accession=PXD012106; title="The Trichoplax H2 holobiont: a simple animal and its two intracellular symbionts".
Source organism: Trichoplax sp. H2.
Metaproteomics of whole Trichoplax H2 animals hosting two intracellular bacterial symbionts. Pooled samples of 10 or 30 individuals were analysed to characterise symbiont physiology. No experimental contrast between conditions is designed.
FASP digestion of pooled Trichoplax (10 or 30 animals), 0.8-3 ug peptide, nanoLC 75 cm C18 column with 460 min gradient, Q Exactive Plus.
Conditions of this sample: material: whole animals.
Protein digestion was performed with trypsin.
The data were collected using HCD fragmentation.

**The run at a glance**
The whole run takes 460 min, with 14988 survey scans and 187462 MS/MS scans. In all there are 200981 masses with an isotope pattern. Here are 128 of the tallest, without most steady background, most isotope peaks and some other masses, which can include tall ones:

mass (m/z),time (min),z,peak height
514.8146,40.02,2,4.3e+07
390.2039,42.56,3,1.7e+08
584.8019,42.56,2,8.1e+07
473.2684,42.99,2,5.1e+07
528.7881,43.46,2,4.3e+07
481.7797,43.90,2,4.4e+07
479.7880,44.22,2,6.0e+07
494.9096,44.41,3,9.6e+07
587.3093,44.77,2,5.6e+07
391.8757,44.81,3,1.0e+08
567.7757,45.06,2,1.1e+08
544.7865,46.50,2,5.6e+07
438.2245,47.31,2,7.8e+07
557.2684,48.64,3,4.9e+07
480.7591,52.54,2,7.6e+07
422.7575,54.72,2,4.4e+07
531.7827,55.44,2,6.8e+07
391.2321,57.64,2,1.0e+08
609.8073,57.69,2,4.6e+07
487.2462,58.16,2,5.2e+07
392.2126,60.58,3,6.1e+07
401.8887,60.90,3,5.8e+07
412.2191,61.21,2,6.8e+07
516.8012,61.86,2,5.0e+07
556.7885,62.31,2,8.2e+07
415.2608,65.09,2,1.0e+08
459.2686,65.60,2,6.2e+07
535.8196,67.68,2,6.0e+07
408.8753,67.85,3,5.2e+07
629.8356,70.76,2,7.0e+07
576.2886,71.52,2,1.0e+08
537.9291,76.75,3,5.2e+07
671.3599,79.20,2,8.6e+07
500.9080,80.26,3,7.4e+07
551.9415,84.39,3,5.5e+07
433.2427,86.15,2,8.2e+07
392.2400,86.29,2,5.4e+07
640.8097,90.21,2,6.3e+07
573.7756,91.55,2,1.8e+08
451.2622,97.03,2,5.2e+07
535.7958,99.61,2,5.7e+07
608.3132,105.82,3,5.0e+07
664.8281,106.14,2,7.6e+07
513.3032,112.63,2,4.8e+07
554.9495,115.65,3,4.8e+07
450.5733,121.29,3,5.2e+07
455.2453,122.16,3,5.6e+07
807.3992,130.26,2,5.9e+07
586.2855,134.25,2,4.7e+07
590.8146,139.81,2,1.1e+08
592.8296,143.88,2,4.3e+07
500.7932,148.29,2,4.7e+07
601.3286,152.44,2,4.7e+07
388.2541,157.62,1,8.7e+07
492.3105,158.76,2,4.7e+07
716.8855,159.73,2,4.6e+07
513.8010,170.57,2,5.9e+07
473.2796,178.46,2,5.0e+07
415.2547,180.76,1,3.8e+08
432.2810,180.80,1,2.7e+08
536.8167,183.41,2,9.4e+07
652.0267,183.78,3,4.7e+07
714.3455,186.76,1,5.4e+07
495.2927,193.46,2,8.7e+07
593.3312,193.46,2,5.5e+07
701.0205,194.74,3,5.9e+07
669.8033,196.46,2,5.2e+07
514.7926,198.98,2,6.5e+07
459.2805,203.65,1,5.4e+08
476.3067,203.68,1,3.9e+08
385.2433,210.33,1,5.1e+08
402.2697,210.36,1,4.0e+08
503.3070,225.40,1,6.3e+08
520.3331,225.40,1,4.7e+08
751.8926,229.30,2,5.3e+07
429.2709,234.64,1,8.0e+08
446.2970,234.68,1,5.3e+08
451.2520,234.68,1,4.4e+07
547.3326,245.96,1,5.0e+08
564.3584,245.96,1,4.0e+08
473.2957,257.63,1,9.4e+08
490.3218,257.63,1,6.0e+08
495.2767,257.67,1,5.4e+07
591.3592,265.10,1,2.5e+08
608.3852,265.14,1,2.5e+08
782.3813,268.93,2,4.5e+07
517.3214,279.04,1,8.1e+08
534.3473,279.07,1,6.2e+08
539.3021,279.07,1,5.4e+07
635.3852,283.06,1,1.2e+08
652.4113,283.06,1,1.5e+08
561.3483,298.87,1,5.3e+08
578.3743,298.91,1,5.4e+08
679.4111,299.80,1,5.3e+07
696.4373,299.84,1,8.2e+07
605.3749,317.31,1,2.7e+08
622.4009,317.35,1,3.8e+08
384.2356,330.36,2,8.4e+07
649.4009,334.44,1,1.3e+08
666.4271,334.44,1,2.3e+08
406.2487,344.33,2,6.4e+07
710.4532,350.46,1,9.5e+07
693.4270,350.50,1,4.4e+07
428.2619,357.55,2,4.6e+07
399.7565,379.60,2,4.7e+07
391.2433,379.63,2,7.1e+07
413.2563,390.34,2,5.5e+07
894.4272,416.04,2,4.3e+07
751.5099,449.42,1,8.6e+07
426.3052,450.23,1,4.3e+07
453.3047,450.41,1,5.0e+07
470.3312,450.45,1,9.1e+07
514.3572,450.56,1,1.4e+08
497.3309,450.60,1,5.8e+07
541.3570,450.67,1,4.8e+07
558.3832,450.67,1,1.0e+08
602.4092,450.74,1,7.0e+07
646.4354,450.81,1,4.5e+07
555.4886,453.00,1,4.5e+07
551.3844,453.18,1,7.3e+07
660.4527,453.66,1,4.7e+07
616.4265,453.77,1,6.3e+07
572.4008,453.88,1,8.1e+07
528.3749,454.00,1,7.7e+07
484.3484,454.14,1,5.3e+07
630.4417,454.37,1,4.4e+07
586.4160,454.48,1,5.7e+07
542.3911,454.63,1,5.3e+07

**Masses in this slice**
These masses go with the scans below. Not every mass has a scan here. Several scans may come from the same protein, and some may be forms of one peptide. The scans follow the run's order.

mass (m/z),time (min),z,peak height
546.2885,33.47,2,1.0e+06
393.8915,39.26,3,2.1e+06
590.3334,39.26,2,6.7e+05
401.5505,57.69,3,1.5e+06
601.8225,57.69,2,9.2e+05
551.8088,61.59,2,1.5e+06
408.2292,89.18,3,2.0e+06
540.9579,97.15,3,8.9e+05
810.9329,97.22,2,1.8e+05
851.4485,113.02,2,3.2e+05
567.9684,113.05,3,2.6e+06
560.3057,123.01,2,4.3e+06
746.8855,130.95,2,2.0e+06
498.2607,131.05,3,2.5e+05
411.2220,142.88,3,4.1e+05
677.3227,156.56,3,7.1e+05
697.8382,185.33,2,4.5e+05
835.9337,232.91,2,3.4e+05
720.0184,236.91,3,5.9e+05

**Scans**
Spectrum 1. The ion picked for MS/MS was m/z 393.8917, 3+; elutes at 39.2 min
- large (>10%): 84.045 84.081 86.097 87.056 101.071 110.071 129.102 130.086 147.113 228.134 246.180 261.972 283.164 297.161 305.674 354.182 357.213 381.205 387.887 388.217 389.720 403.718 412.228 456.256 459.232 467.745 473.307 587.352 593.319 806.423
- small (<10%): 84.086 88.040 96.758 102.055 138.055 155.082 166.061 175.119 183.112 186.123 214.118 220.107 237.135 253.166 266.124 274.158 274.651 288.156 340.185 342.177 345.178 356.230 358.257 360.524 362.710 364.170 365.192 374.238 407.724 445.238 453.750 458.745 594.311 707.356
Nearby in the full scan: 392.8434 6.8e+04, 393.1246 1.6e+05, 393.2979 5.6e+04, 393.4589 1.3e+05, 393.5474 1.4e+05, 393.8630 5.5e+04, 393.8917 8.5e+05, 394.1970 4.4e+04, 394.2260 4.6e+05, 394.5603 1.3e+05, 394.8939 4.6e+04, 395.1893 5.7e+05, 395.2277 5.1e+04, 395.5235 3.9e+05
Matches:
1. IRADHNVQVK | 99%
Ion assignments: imm. K-NH3 = 84.081, b6(2+) = 354.182, y1-H2O = 129.102, imm. H = 110.071, y1-NH3 = 130.086, b7(2+) = 403.718, y1 = 147.113, b4 = 456.256, b5(2+) = 297.161, imm. Q-NH3 = 84.045, imm. L/I = 86.097, imm. Q = 101.071, parent-NH3(3+) = 388.217, imm. N = 87.056, b5 = 593.319, b8(2+) = 467.745, y2 = 246.180, y5 = 587.352, y4 = 473.307, b8-NH3(2+) = 459.232, y3-NH3 = 357.213, VQ internal = 228.134, parent-H2O(3+) = 387.887, b7 = 806.423, NV-CO internal = 186.123, b6-H2O(2+) = 345.178, NVQ internal = 342.177, NV internal = 214.118, y3-H2O = 356.230, y3 = 374.238, imm. D = 88.040, b2-NH3 = 253.166, b5-H2O(2+) = 288.156, b6 = 707.356, b8-H2O(2+) = 458.745, y6(2+) = 362.710

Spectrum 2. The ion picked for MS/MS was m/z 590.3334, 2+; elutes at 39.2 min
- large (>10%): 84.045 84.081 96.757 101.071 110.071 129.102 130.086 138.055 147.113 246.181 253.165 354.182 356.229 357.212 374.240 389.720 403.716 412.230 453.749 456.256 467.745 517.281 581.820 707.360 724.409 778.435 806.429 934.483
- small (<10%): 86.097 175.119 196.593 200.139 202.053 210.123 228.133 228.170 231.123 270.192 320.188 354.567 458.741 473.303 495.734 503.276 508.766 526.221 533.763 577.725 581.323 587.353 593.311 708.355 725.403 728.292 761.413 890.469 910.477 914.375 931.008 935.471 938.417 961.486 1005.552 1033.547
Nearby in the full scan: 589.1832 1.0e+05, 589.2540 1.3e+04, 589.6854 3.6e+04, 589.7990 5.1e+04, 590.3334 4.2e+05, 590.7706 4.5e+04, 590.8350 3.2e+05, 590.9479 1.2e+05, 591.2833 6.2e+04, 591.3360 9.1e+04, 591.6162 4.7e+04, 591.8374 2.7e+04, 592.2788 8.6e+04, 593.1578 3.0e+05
The same neutral mass as scan 1, in a different charge state and at about the same time. Shared peaks include that scan's b7, b7(2+), b8(2+), y1, y2, y3, y4 and y5.
Matches:
1. IRADHNVQVK | 99%
Ion assignments: b8(2+) = 467.745, y1-H2O = 129.102, b6(2+) = 354.182, b7(2+) = 403.716, y2 = 246.181, y1 = 147.113, b4 = 456.256, imm. K-NH3 = 84.081, b7 = 806.429, b8 = 934.483, y1-NH3 = 130.086, y6 = 724.409, b9(2+) = 517.281, y3-NH3 = 357.212, a7 = 778.435, imm. H = 110.071, y3 = 374.240, b6 = 707.360, parent-NH3(2+) = 581.820, imm. Q = 101.071, y3-H2O = 356.229, b2-NH3 = 253.165, imm. Q-NH3 = 84.045, imm. L/I = 86.097, y4 = 473.303, b5 = 593.311, b9 = 1033.547, VQ internal = 228.133, y5 = 587.353, a9 = 1005.552, parent-H2O(2+) = 581.323, b9-NH3(2+) = 508.766, b2 = 270.192, y8 = 910.477, y2-H2O = 228.170, b8-H2O(2+) = 458.741, VQ-CO internal = 200.139

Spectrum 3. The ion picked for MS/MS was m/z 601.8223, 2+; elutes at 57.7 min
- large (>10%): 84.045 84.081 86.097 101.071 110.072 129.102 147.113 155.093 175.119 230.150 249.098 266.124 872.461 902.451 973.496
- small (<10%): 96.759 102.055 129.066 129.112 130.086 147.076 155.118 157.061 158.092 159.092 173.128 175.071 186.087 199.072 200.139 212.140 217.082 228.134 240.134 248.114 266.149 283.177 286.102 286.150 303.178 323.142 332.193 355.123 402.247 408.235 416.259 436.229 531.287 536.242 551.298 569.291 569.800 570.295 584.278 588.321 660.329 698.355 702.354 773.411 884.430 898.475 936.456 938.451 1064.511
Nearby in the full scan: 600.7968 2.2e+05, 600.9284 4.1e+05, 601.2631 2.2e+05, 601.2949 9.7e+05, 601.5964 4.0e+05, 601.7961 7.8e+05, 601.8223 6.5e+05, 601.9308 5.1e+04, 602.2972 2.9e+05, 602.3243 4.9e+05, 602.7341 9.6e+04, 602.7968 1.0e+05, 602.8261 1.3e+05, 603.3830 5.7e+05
Matches:
1. TKAELEDQIR | 95%
Ion assignments: y8 = 973.496, imm. K-NH3 = 84.081, imm. L/I = 86.097, imm. E-H2O = 84.045, b2 = 230.150, y1 = 175.119, y7 = 902.451, imm. Q = 101.071, y3 = 416.259, y6 = 773.411, imm. E = 102.055, y5 = 660.329, b2-H2O = 212.140, y4 = 531.287, b3-H2O = 283.177, imm. R = 129.112, y9(2+) = 551.298, y1-NH3 = 158.092

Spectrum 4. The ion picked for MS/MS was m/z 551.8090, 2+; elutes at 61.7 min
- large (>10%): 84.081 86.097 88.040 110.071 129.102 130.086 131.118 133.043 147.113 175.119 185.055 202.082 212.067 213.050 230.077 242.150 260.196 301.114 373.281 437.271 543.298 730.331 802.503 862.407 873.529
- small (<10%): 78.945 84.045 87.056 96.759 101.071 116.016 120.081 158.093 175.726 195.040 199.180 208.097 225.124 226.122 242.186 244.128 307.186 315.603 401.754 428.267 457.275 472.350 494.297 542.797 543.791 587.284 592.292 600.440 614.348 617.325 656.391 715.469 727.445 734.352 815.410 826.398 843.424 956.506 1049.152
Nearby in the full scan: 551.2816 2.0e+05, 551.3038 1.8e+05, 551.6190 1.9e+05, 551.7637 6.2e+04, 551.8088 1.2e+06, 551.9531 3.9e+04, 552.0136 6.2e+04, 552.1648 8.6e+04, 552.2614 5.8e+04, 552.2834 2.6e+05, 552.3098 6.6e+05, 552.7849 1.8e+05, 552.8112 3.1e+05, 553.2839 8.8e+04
Matches:
1. DNASDKVIIK | 99%
Ion assignments: imm. L/I = 86.097, y1 = 147.113, imm. K-NH3 = 84.081, b2 = 230.077, y1-H2O = 129.102, y1-NH3 = 130.086, y2 = 260.196, y7 = 802.503, a1 = 88.040, b7 = 730.331, b3 = 301.114, parent-NH3(2+) = 543.298, y3 = 373.281, y8 = 873.529, y8(2+) = 437.271, a2 = 202.082, b2-H2O = 212.067, b2-NH3 = 213.050, b8 = 843.424, y9(2+) = 494.297, y5 = 600.440, y2-H2O = 242.186, y4 = 472.350, imm. N = 87.056, y6 = 715.469, DK internal = 244.128, y7(2+) = 401.754, b8-NH3 = 826.398, b9 = 956.506, parent-H2O(2+) = 542.797, y8-H2O(2+) = 428.267

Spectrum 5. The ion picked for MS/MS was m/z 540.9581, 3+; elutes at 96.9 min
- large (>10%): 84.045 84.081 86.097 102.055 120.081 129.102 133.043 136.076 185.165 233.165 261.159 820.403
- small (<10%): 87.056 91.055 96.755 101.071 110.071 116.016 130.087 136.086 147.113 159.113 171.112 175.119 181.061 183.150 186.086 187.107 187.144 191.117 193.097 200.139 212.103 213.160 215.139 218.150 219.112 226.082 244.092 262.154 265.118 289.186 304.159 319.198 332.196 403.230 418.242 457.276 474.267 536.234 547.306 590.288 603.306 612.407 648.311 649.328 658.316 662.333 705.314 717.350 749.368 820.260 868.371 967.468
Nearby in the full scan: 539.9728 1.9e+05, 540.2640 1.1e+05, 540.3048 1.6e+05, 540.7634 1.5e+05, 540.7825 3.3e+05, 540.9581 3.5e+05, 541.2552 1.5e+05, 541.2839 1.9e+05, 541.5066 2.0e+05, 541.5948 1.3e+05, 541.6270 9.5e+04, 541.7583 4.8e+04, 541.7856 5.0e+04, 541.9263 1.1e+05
Matches:
1. KIVITGYENEANAAK | 99%
Ion assignments: imm. L/I = 86.097, imm. Y = 136.076, imm. K-NH3 = 84.081, y1-H2O = 129.102, imm. E = 102.055, imm. E-H2O = 84.045, y1 = 147.113, y1-NH3 = 130.087, y2 = 218.150, y5 = 474.267, y7 = 717.350, b6 = 612.407, imm. N = 87.056, y4 = 403.230, y6 = 603.306, y3 = 289.186, y2-H2O = 200.139

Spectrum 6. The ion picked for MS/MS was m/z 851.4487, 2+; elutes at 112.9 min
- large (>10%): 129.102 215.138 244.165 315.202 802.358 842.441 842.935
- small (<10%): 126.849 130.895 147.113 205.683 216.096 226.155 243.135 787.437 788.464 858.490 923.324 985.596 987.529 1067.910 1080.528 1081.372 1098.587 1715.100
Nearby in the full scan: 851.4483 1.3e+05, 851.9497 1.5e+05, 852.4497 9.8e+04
Matches:
1. ELENTKEETISIAPK | 90%
Ion assignments: y2 = 244.165, y3 = 315.202, y1-H2O = 129.102, parent-NH3(2+) = 842.935, parent-H2O(2+) = 842.441, a2 = 215.138, y1 = 147.113, y2-H2O = 226.155, y9 = 987.529, b2 = 243.135, y8 = 858.490, NT internal = 216.096

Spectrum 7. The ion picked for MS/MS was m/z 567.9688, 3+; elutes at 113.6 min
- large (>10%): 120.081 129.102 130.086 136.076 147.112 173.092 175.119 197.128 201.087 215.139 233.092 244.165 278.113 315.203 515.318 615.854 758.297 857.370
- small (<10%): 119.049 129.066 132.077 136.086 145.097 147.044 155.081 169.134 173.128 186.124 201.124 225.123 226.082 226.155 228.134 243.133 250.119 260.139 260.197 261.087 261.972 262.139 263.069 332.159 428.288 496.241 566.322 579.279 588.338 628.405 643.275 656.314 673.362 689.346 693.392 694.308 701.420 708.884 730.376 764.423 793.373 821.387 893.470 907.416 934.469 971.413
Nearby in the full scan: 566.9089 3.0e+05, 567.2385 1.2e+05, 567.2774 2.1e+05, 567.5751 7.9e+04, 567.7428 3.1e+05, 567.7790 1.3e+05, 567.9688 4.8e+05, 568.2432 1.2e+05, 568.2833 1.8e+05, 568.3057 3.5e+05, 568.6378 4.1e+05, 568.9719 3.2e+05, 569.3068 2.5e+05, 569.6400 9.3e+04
The same neutral mass as scan 6, in a different charge state. The peaks in common include that scan's b2, y1, y2 and y3.
Matches:
1. ELENTKEETISIAPK | 99%
Ion assignments: y2 = 244.165, y1-H2O = 129.102, y5 = 515.318, a2 = 215.139, y1 = 147.112, y3 = 315.203, y1-NH3 = 130.086, b2-H2O = 225.123, y6 = 628.405, y2-H2O = 226.155, b2 = 243.133, y13(2+) = 730.376, y4 = 428.288

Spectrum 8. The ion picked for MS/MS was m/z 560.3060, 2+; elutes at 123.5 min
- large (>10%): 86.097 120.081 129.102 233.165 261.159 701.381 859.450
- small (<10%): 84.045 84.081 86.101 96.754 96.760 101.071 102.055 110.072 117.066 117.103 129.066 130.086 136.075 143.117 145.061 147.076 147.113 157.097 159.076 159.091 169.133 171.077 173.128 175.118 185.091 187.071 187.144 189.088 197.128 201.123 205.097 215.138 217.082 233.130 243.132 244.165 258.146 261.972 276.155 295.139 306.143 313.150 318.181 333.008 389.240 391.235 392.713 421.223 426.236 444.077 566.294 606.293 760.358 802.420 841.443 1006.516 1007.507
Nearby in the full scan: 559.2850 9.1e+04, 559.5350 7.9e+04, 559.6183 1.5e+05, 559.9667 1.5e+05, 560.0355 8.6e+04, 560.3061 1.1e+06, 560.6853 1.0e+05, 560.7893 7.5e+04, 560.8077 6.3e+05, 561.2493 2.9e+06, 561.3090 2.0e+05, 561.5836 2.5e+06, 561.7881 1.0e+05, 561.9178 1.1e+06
Matches:
1. IFGTPSQIEK | 99%
Ion assignments: imm. L/I = 86.097, a2 = 233.165, imm. F = 120.081, y6 = 701.381, y8 = 859.450, b2 = 261.159, y1-H2O = 129.102, y1 = 147.113, imm. K-NH3 = 84.081, imm. E = 102.055, imm. E-H2O = 84.045, y7-H2O(2+) = 392.713, y8-H2O = 841.443, y1-NH3 = 130.086, b3 = 318.181, GT internal = 159.076, PSQ internal = 313.150, y3 = 389.240, imm. Q = 101.071, y2 = 276.155, y9 = 1006.516, PS-CO internal = 157.097, PS internal = 185.091, IE-CO internal = 215.138, FGT internal = 306.143, FG internal = 205.097, PSQ-H2O internal = 295.139, PSQI internal = 426.236, IE internal = 243.132, y2-H2O = 258.146, y8-H2O(2+) = 421.223

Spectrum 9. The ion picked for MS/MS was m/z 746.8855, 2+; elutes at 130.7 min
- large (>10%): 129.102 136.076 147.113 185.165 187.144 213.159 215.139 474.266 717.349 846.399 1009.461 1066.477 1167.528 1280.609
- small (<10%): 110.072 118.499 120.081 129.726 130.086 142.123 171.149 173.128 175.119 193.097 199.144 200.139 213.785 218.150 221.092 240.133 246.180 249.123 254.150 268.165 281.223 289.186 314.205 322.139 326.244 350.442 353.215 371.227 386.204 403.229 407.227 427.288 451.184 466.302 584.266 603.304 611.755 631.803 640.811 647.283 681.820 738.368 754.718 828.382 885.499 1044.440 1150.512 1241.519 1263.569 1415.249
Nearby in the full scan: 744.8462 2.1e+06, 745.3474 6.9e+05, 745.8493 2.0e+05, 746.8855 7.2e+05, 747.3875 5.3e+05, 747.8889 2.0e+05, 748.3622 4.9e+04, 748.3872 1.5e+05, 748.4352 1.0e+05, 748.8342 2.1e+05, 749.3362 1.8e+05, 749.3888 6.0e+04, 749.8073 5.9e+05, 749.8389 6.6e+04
Compared with scan 5, this peptide measures about 128.10 Da lighter. The peaks in common include scan 5's y1, y2, y3, y4, y5, y6 and y7.
Matches:
1. IVITGYENEANAAK | 99%
Ion assignments: b2 = 213.159, a2 = 185.165, y10 = 1066.477, y11 = 1167.528, IT internal = 215.139, y12 = 1280.609, y8 = 846.399, y7 = 717.349, y1-H2O = 129.102, imm. Y = 136.076, y9 = 1009.461, y5 = 474.266, IT-CO internal = 187.144, y1 = 147.113, b3 = 326.244, y11(2+) = 584.266, y2 = 218.150, y1-NH3 = 130.086, y4 = 403.229, y3 = 289.186, VIT internal = 314.205, b4 = 427.288, y12(2+) = 640.811, y6 = 603.304, TGYE internal = 451.184, GY-CO internal = 193.097, GY internal = 221.092, y8-H2O = 828.382, VITG internal = 371.227, y4-NH3 = 386.204, parent-NH3(2+) = 738.368, y2-H2O = 200.139, y12-H2O(2+) = 631.803, b5-H2O = 466.302, TGY internal = 322.139

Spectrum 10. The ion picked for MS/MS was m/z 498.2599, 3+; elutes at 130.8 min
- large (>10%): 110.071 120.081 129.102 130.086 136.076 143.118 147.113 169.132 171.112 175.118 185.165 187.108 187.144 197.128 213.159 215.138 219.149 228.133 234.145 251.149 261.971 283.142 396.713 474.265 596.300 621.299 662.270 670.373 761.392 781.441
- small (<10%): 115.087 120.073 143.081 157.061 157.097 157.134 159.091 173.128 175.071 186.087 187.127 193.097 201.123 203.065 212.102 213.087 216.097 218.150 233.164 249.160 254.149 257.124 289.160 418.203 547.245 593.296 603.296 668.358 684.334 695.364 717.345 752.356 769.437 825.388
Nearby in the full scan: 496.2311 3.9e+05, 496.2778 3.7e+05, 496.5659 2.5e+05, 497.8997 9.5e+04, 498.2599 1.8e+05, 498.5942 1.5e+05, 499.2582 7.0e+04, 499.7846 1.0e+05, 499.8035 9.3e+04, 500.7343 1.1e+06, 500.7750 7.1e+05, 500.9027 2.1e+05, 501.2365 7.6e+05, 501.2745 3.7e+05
The same neutral mass as scan 9, in a different charge state and at about the same time. The peaks in common include scan 9's b2, y1, y2, y5 and y7.
Matches:
1. IVITGYENEANAAK | 90%
Ion assignments: imm. Y = 136.076, y1-H2O = 129.102, a2 = 185.165, y1 = 147.113, b2 = 213.159, y1-NH3 = 130.086, y5 = 474.265, y7 = 717.345, y2 = 218.150, y2-NH3 = 201.123, ANA internal = 257.124

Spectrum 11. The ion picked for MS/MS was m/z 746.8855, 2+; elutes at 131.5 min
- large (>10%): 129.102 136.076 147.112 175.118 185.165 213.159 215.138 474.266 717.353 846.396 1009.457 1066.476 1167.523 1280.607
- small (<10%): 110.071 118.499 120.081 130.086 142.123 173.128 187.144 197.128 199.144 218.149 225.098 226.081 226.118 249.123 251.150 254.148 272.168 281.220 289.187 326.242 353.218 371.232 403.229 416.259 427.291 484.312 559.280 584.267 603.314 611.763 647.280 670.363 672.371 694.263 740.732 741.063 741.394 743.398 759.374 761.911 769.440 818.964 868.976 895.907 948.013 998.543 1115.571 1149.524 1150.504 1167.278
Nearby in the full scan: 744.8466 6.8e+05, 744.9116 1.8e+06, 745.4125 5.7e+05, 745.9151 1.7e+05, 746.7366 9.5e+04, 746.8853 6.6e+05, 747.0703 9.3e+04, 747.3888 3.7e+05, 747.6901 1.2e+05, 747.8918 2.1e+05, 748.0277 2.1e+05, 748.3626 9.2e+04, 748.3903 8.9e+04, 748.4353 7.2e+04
Same precursor as scan 9. The peaks in common include that scan's y6, y7, y8, y9, y10, y11, y11(2+) and y12.
Matches:
1. IVITGYENEANAAK | 99%
Ion assignments: b2 = 213.159, a2 = 185.165, y11 = 1167.523, y10 = 1066.476, y12 = 1280.607, IT internal = 215.138, y8 = 846.396, imm. Y = 136.076, y1 = 147.112, y9 = 1009.457, y7 = 717.353, y1-H2O = 129.102, y5 = 474.266, IT-CO internal = 187.144, b3 = 326.242, b4 = 427.291, y4 = 403.229, y2 = 218.149, y1-NH3 = 130.086, y3 = 289.187, y6 = 603.314, b5 = 484.312, y11-NH3 = 1150.504, y11-H2O = 1149.524, y11(2+) = 584.267, IT-H2O internal = 197.128
Probably co-isolated: YNTDGSIAIASEPR, charge 2, m/z 747.36; its peaks: y1 = 175.118, y5 = 559.280, y6 = 672.371, y7 = 743.398, y11 = 1115.571

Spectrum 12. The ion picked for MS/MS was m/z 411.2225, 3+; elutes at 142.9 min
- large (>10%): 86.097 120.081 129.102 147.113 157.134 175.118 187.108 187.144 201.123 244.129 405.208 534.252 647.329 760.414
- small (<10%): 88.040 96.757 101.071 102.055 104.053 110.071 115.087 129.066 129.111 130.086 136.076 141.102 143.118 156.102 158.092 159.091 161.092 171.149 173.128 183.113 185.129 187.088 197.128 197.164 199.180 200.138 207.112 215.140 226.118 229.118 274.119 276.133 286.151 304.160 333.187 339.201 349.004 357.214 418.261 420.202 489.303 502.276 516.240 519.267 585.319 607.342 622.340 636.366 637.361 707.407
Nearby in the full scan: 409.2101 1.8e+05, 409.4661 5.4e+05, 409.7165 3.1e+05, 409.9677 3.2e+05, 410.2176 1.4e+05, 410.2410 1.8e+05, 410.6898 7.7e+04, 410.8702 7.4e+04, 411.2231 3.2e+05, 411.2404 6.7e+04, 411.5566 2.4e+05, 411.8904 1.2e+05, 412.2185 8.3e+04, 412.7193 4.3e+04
Matches:
1. DLDKLIETER | 99%
Ion assignments: imm. L/I = 86.097, a2 = 201.123, y1 = 175.118, DK internal = 244.129, y3 = 405.208, y4 = 534.252, y6 = 760.414, y5 = 647.329, imm. E = 102.055, a1 = 88.040, LDK internal = 357.214, b5 = 585.319, b2 = 229.118, y4-H2O = 516.240, y1-NH3 = 158.092, y8(2+) = 502.276, y2-H2O = 286.151, y2 = 304.160

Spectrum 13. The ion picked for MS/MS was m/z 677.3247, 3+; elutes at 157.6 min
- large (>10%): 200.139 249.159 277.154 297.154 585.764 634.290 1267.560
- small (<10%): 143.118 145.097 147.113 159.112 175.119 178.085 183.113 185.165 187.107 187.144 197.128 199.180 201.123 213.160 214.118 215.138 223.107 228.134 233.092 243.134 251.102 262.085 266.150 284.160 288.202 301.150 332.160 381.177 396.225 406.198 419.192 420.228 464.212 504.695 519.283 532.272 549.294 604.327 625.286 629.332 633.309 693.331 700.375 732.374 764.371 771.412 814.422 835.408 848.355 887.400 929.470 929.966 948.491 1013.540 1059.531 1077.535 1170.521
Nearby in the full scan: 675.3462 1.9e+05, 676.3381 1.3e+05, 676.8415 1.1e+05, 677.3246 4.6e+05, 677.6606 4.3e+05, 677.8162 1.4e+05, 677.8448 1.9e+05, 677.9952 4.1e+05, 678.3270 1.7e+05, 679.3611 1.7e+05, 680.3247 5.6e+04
Matches:
1. YSVNISVPPADQHSDC(cam)IK | 90%
Ion assignments: y11(2+) = 634.290, y11 = 1267.560, NI-CO internal = 200.139, y10(2+) = 585.764, b2 = 251.102, NI internal = 228.134, b3-H2O = 332.160, VN internal = 214.118, y10 = 1170.521, SV-CO internal = 159.112, b2-H2O = 233.092, y11-H2O(2+) = 625.286, a2 = 223.107, PPAD internal = 381.177, SV internal = 187.107, SVN internal = 301.150, y1 = 147.113, b4 = 464.212, SVP internal = 284.160, VP internal = 197.128, IS-H2O internal = 183.113, IS internal = 201.123, y7 = 887.400, PPA internal = 266.150, y3 = 420.228

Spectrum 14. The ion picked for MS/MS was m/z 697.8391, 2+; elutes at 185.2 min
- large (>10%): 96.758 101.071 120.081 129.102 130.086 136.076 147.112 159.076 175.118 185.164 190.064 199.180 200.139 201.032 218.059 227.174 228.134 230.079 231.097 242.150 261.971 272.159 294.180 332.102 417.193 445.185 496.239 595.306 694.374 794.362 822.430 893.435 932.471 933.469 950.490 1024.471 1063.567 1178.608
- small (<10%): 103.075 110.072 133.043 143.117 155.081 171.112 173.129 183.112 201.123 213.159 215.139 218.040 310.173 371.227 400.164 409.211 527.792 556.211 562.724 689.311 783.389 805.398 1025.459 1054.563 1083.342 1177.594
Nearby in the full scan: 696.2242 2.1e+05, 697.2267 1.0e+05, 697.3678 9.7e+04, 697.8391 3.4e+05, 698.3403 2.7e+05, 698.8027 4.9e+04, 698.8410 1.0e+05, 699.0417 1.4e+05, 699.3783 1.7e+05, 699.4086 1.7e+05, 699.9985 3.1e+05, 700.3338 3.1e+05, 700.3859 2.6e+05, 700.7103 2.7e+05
Matches:
1. GC(cam)NIQQVVSDFK | 99%
Ion assignments: b2 = 218.059, y4 = 496.239, y1-H2O = 129.102, y2 = 294.180, y8 = 950.490, b3 = 332.102, NI-CO internal = 200.139, imm. F = 120.081, y1 = 147.112, y8-NH3 = 933.469, a4 = 417.193, y5 = 595.306, b4 = 445.185, y7 = 822.430, y9 = 1063.567, imm. Q = 101.071, y6 = 694.374, NI internal = 228.134, a2 = 190.064, y1-NH3 = 130.086, IQ internal = 242.150, y3 = 409.211, imm. C(cam) = 133.043, b5-NH3 = 556.211

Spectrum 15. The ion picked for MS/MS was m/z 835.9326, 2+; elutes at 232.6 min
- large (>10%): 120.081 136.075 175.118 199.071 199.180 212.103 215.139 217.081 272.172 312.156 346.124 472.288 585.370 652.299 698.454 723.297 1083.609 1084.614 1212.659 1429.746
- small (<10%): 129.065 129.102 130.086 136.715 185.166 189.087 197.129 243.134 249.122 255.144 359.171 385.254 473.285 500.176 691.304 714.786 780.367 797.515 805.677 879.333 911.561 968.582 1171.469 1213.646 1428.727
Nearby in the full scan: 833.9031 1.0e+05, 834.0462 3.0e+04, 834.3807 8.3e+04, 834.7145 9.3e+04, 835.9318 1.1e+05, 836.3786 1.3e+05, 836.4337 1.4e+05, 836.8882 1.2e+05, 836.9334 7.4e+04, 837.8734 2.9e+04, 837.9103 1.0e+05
Matches:
1. EISEEN(deam)GNVIISIPR | 99%
Ion assignments: y2 = 272.172, y5 = 585.370, a2 = 215.139, y4 = 472.288, y6 = 698.454, SE internal = 217.081, y10 M+1 = 1084.614, y10 = 1083.609, b3-H2O = 312.156, y11 = 1212.659, SE-H2O internal = 199.071, SEE internal = 346.124, y1 = 175.118, y9 = 968.582, SE-CO internal = 189.087, y13 = 1428.727, b2 = 243.134, y3 = 385.254, y8 = 911.561, y7 = 797.515, y2-NH3 = 255.144

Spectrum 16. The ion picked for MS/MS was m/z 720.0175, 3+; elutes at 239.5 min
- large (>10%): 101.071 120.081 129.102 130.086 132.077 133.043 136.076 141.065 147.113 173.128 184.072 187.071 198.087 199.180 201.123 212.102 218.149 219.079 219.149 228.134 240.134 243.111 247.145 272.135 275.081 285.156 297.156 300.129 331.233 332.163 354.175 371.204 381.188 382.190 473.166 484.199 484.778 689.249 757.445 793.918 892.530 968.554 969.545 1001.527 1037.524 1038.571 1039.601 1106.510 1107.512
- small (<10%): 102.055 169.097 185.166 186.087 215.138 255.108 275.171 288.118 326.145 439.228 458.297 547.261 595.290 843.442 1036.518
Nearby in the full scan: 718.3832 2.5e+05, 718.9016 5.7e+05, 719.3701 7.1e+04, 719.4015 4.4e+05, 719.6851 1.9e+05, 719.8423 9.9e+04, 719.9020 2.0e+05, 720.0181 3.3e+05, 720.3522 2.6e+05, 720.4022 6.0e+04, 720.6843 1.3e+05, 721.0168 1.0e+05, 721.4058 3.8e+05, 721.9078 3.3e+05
Matches:
1. DQENNNVEITGLAENIEGAK | 45%
Ion assignments: y1 = 147.113, y1-H2O = 129.102, y2 = 218.149, y1-NH3 = 130.086, imm. Q = 101.071, y10 = 1001.527, y2-NH3 = 201.123, y3 = 275.171, imm. E = 102.055
Probably co-isolated: GGAGGVFYNVAIIAK, charge 2, m/z 718.90; its peaks: b3 = 186.087, b4 = 243.111, b5 = 300.129, y3 = 331.233

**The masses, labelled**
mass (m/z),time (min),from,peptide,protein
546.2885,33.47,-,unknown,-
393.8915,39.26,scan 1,IRADHNVQVK,K Homology domain-containing protein (B3S083)
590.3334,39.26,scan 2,IRADHNVQVK,K Homology domain-containing protein (B3S083)
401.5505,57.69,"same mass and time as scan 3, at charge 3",TKAELEDQIR,K Homology domain-containing protein (B3S083)
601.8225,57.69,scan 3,TKAELEDQIR,K Homology domain-containing protein (B3S083)
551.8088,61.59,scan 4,DNASDKVIIK,K Homology domain-containing protein (B3S083)
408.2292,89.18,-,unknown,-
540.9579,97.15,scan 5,KIVITGYENEANAAK,K Homology domain-containing protein (B3S083)
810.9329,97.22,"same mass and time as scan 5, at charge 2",KIVITGYENEANAAK,K Homology domain-containing protein (B3S083)
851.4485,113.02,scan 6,ELENTKEETISIAPK,K Homology domain-containing protein (B3S083)
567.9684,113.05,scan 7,ELENTKEETISIAPK,K Homology domain-containing protein (B3S083)
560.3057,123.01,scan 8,IFGTPSQIEK,K Homology domain-containing protein (B3S083)
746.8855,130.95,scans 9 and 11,IVITGYENEANAAK,K Homology domain-containing protein (B3S083)
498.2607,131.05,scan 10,IVITGYENEANAAK,K Homology domain-containing protein (B3S083)
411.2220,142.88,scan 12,DLDKLIETER,K Homology domain-containing protein (B3S083)
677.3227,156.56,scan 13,YSVNISVPPADQHSDC(cam)IK,K Homology domain-containing protein (B3S083)
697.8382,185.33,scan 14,GC(cam)NIQQVVSDFK,K Homology domain-containing protein (B3S083)
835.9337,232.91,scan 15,EISEEN(deam)GNVIISIPR,K Homology domain-containing protein (B3S083)
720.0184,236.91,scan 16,DQENNNVEITGLAENIEGAK (only a guess),"K Homology domain-containing protein (B3S083), if the peptide is right"

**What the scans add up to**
- Scans 1, 2, 3, 4, 5, 6, 7, 8, 9, 10, 11, 12, 13, 14 and 15: 11 peptides of K Homology domain-containing protein (TRIADDRAFT_26766, B3S083, Trichoplax adhaerens). These scans cover residues 761-785, 800-824, 867-878, 962-989, 1038-1047, 1058-1072 and 1143-1152 of its 1244 residues. Scan 16 may belong here too.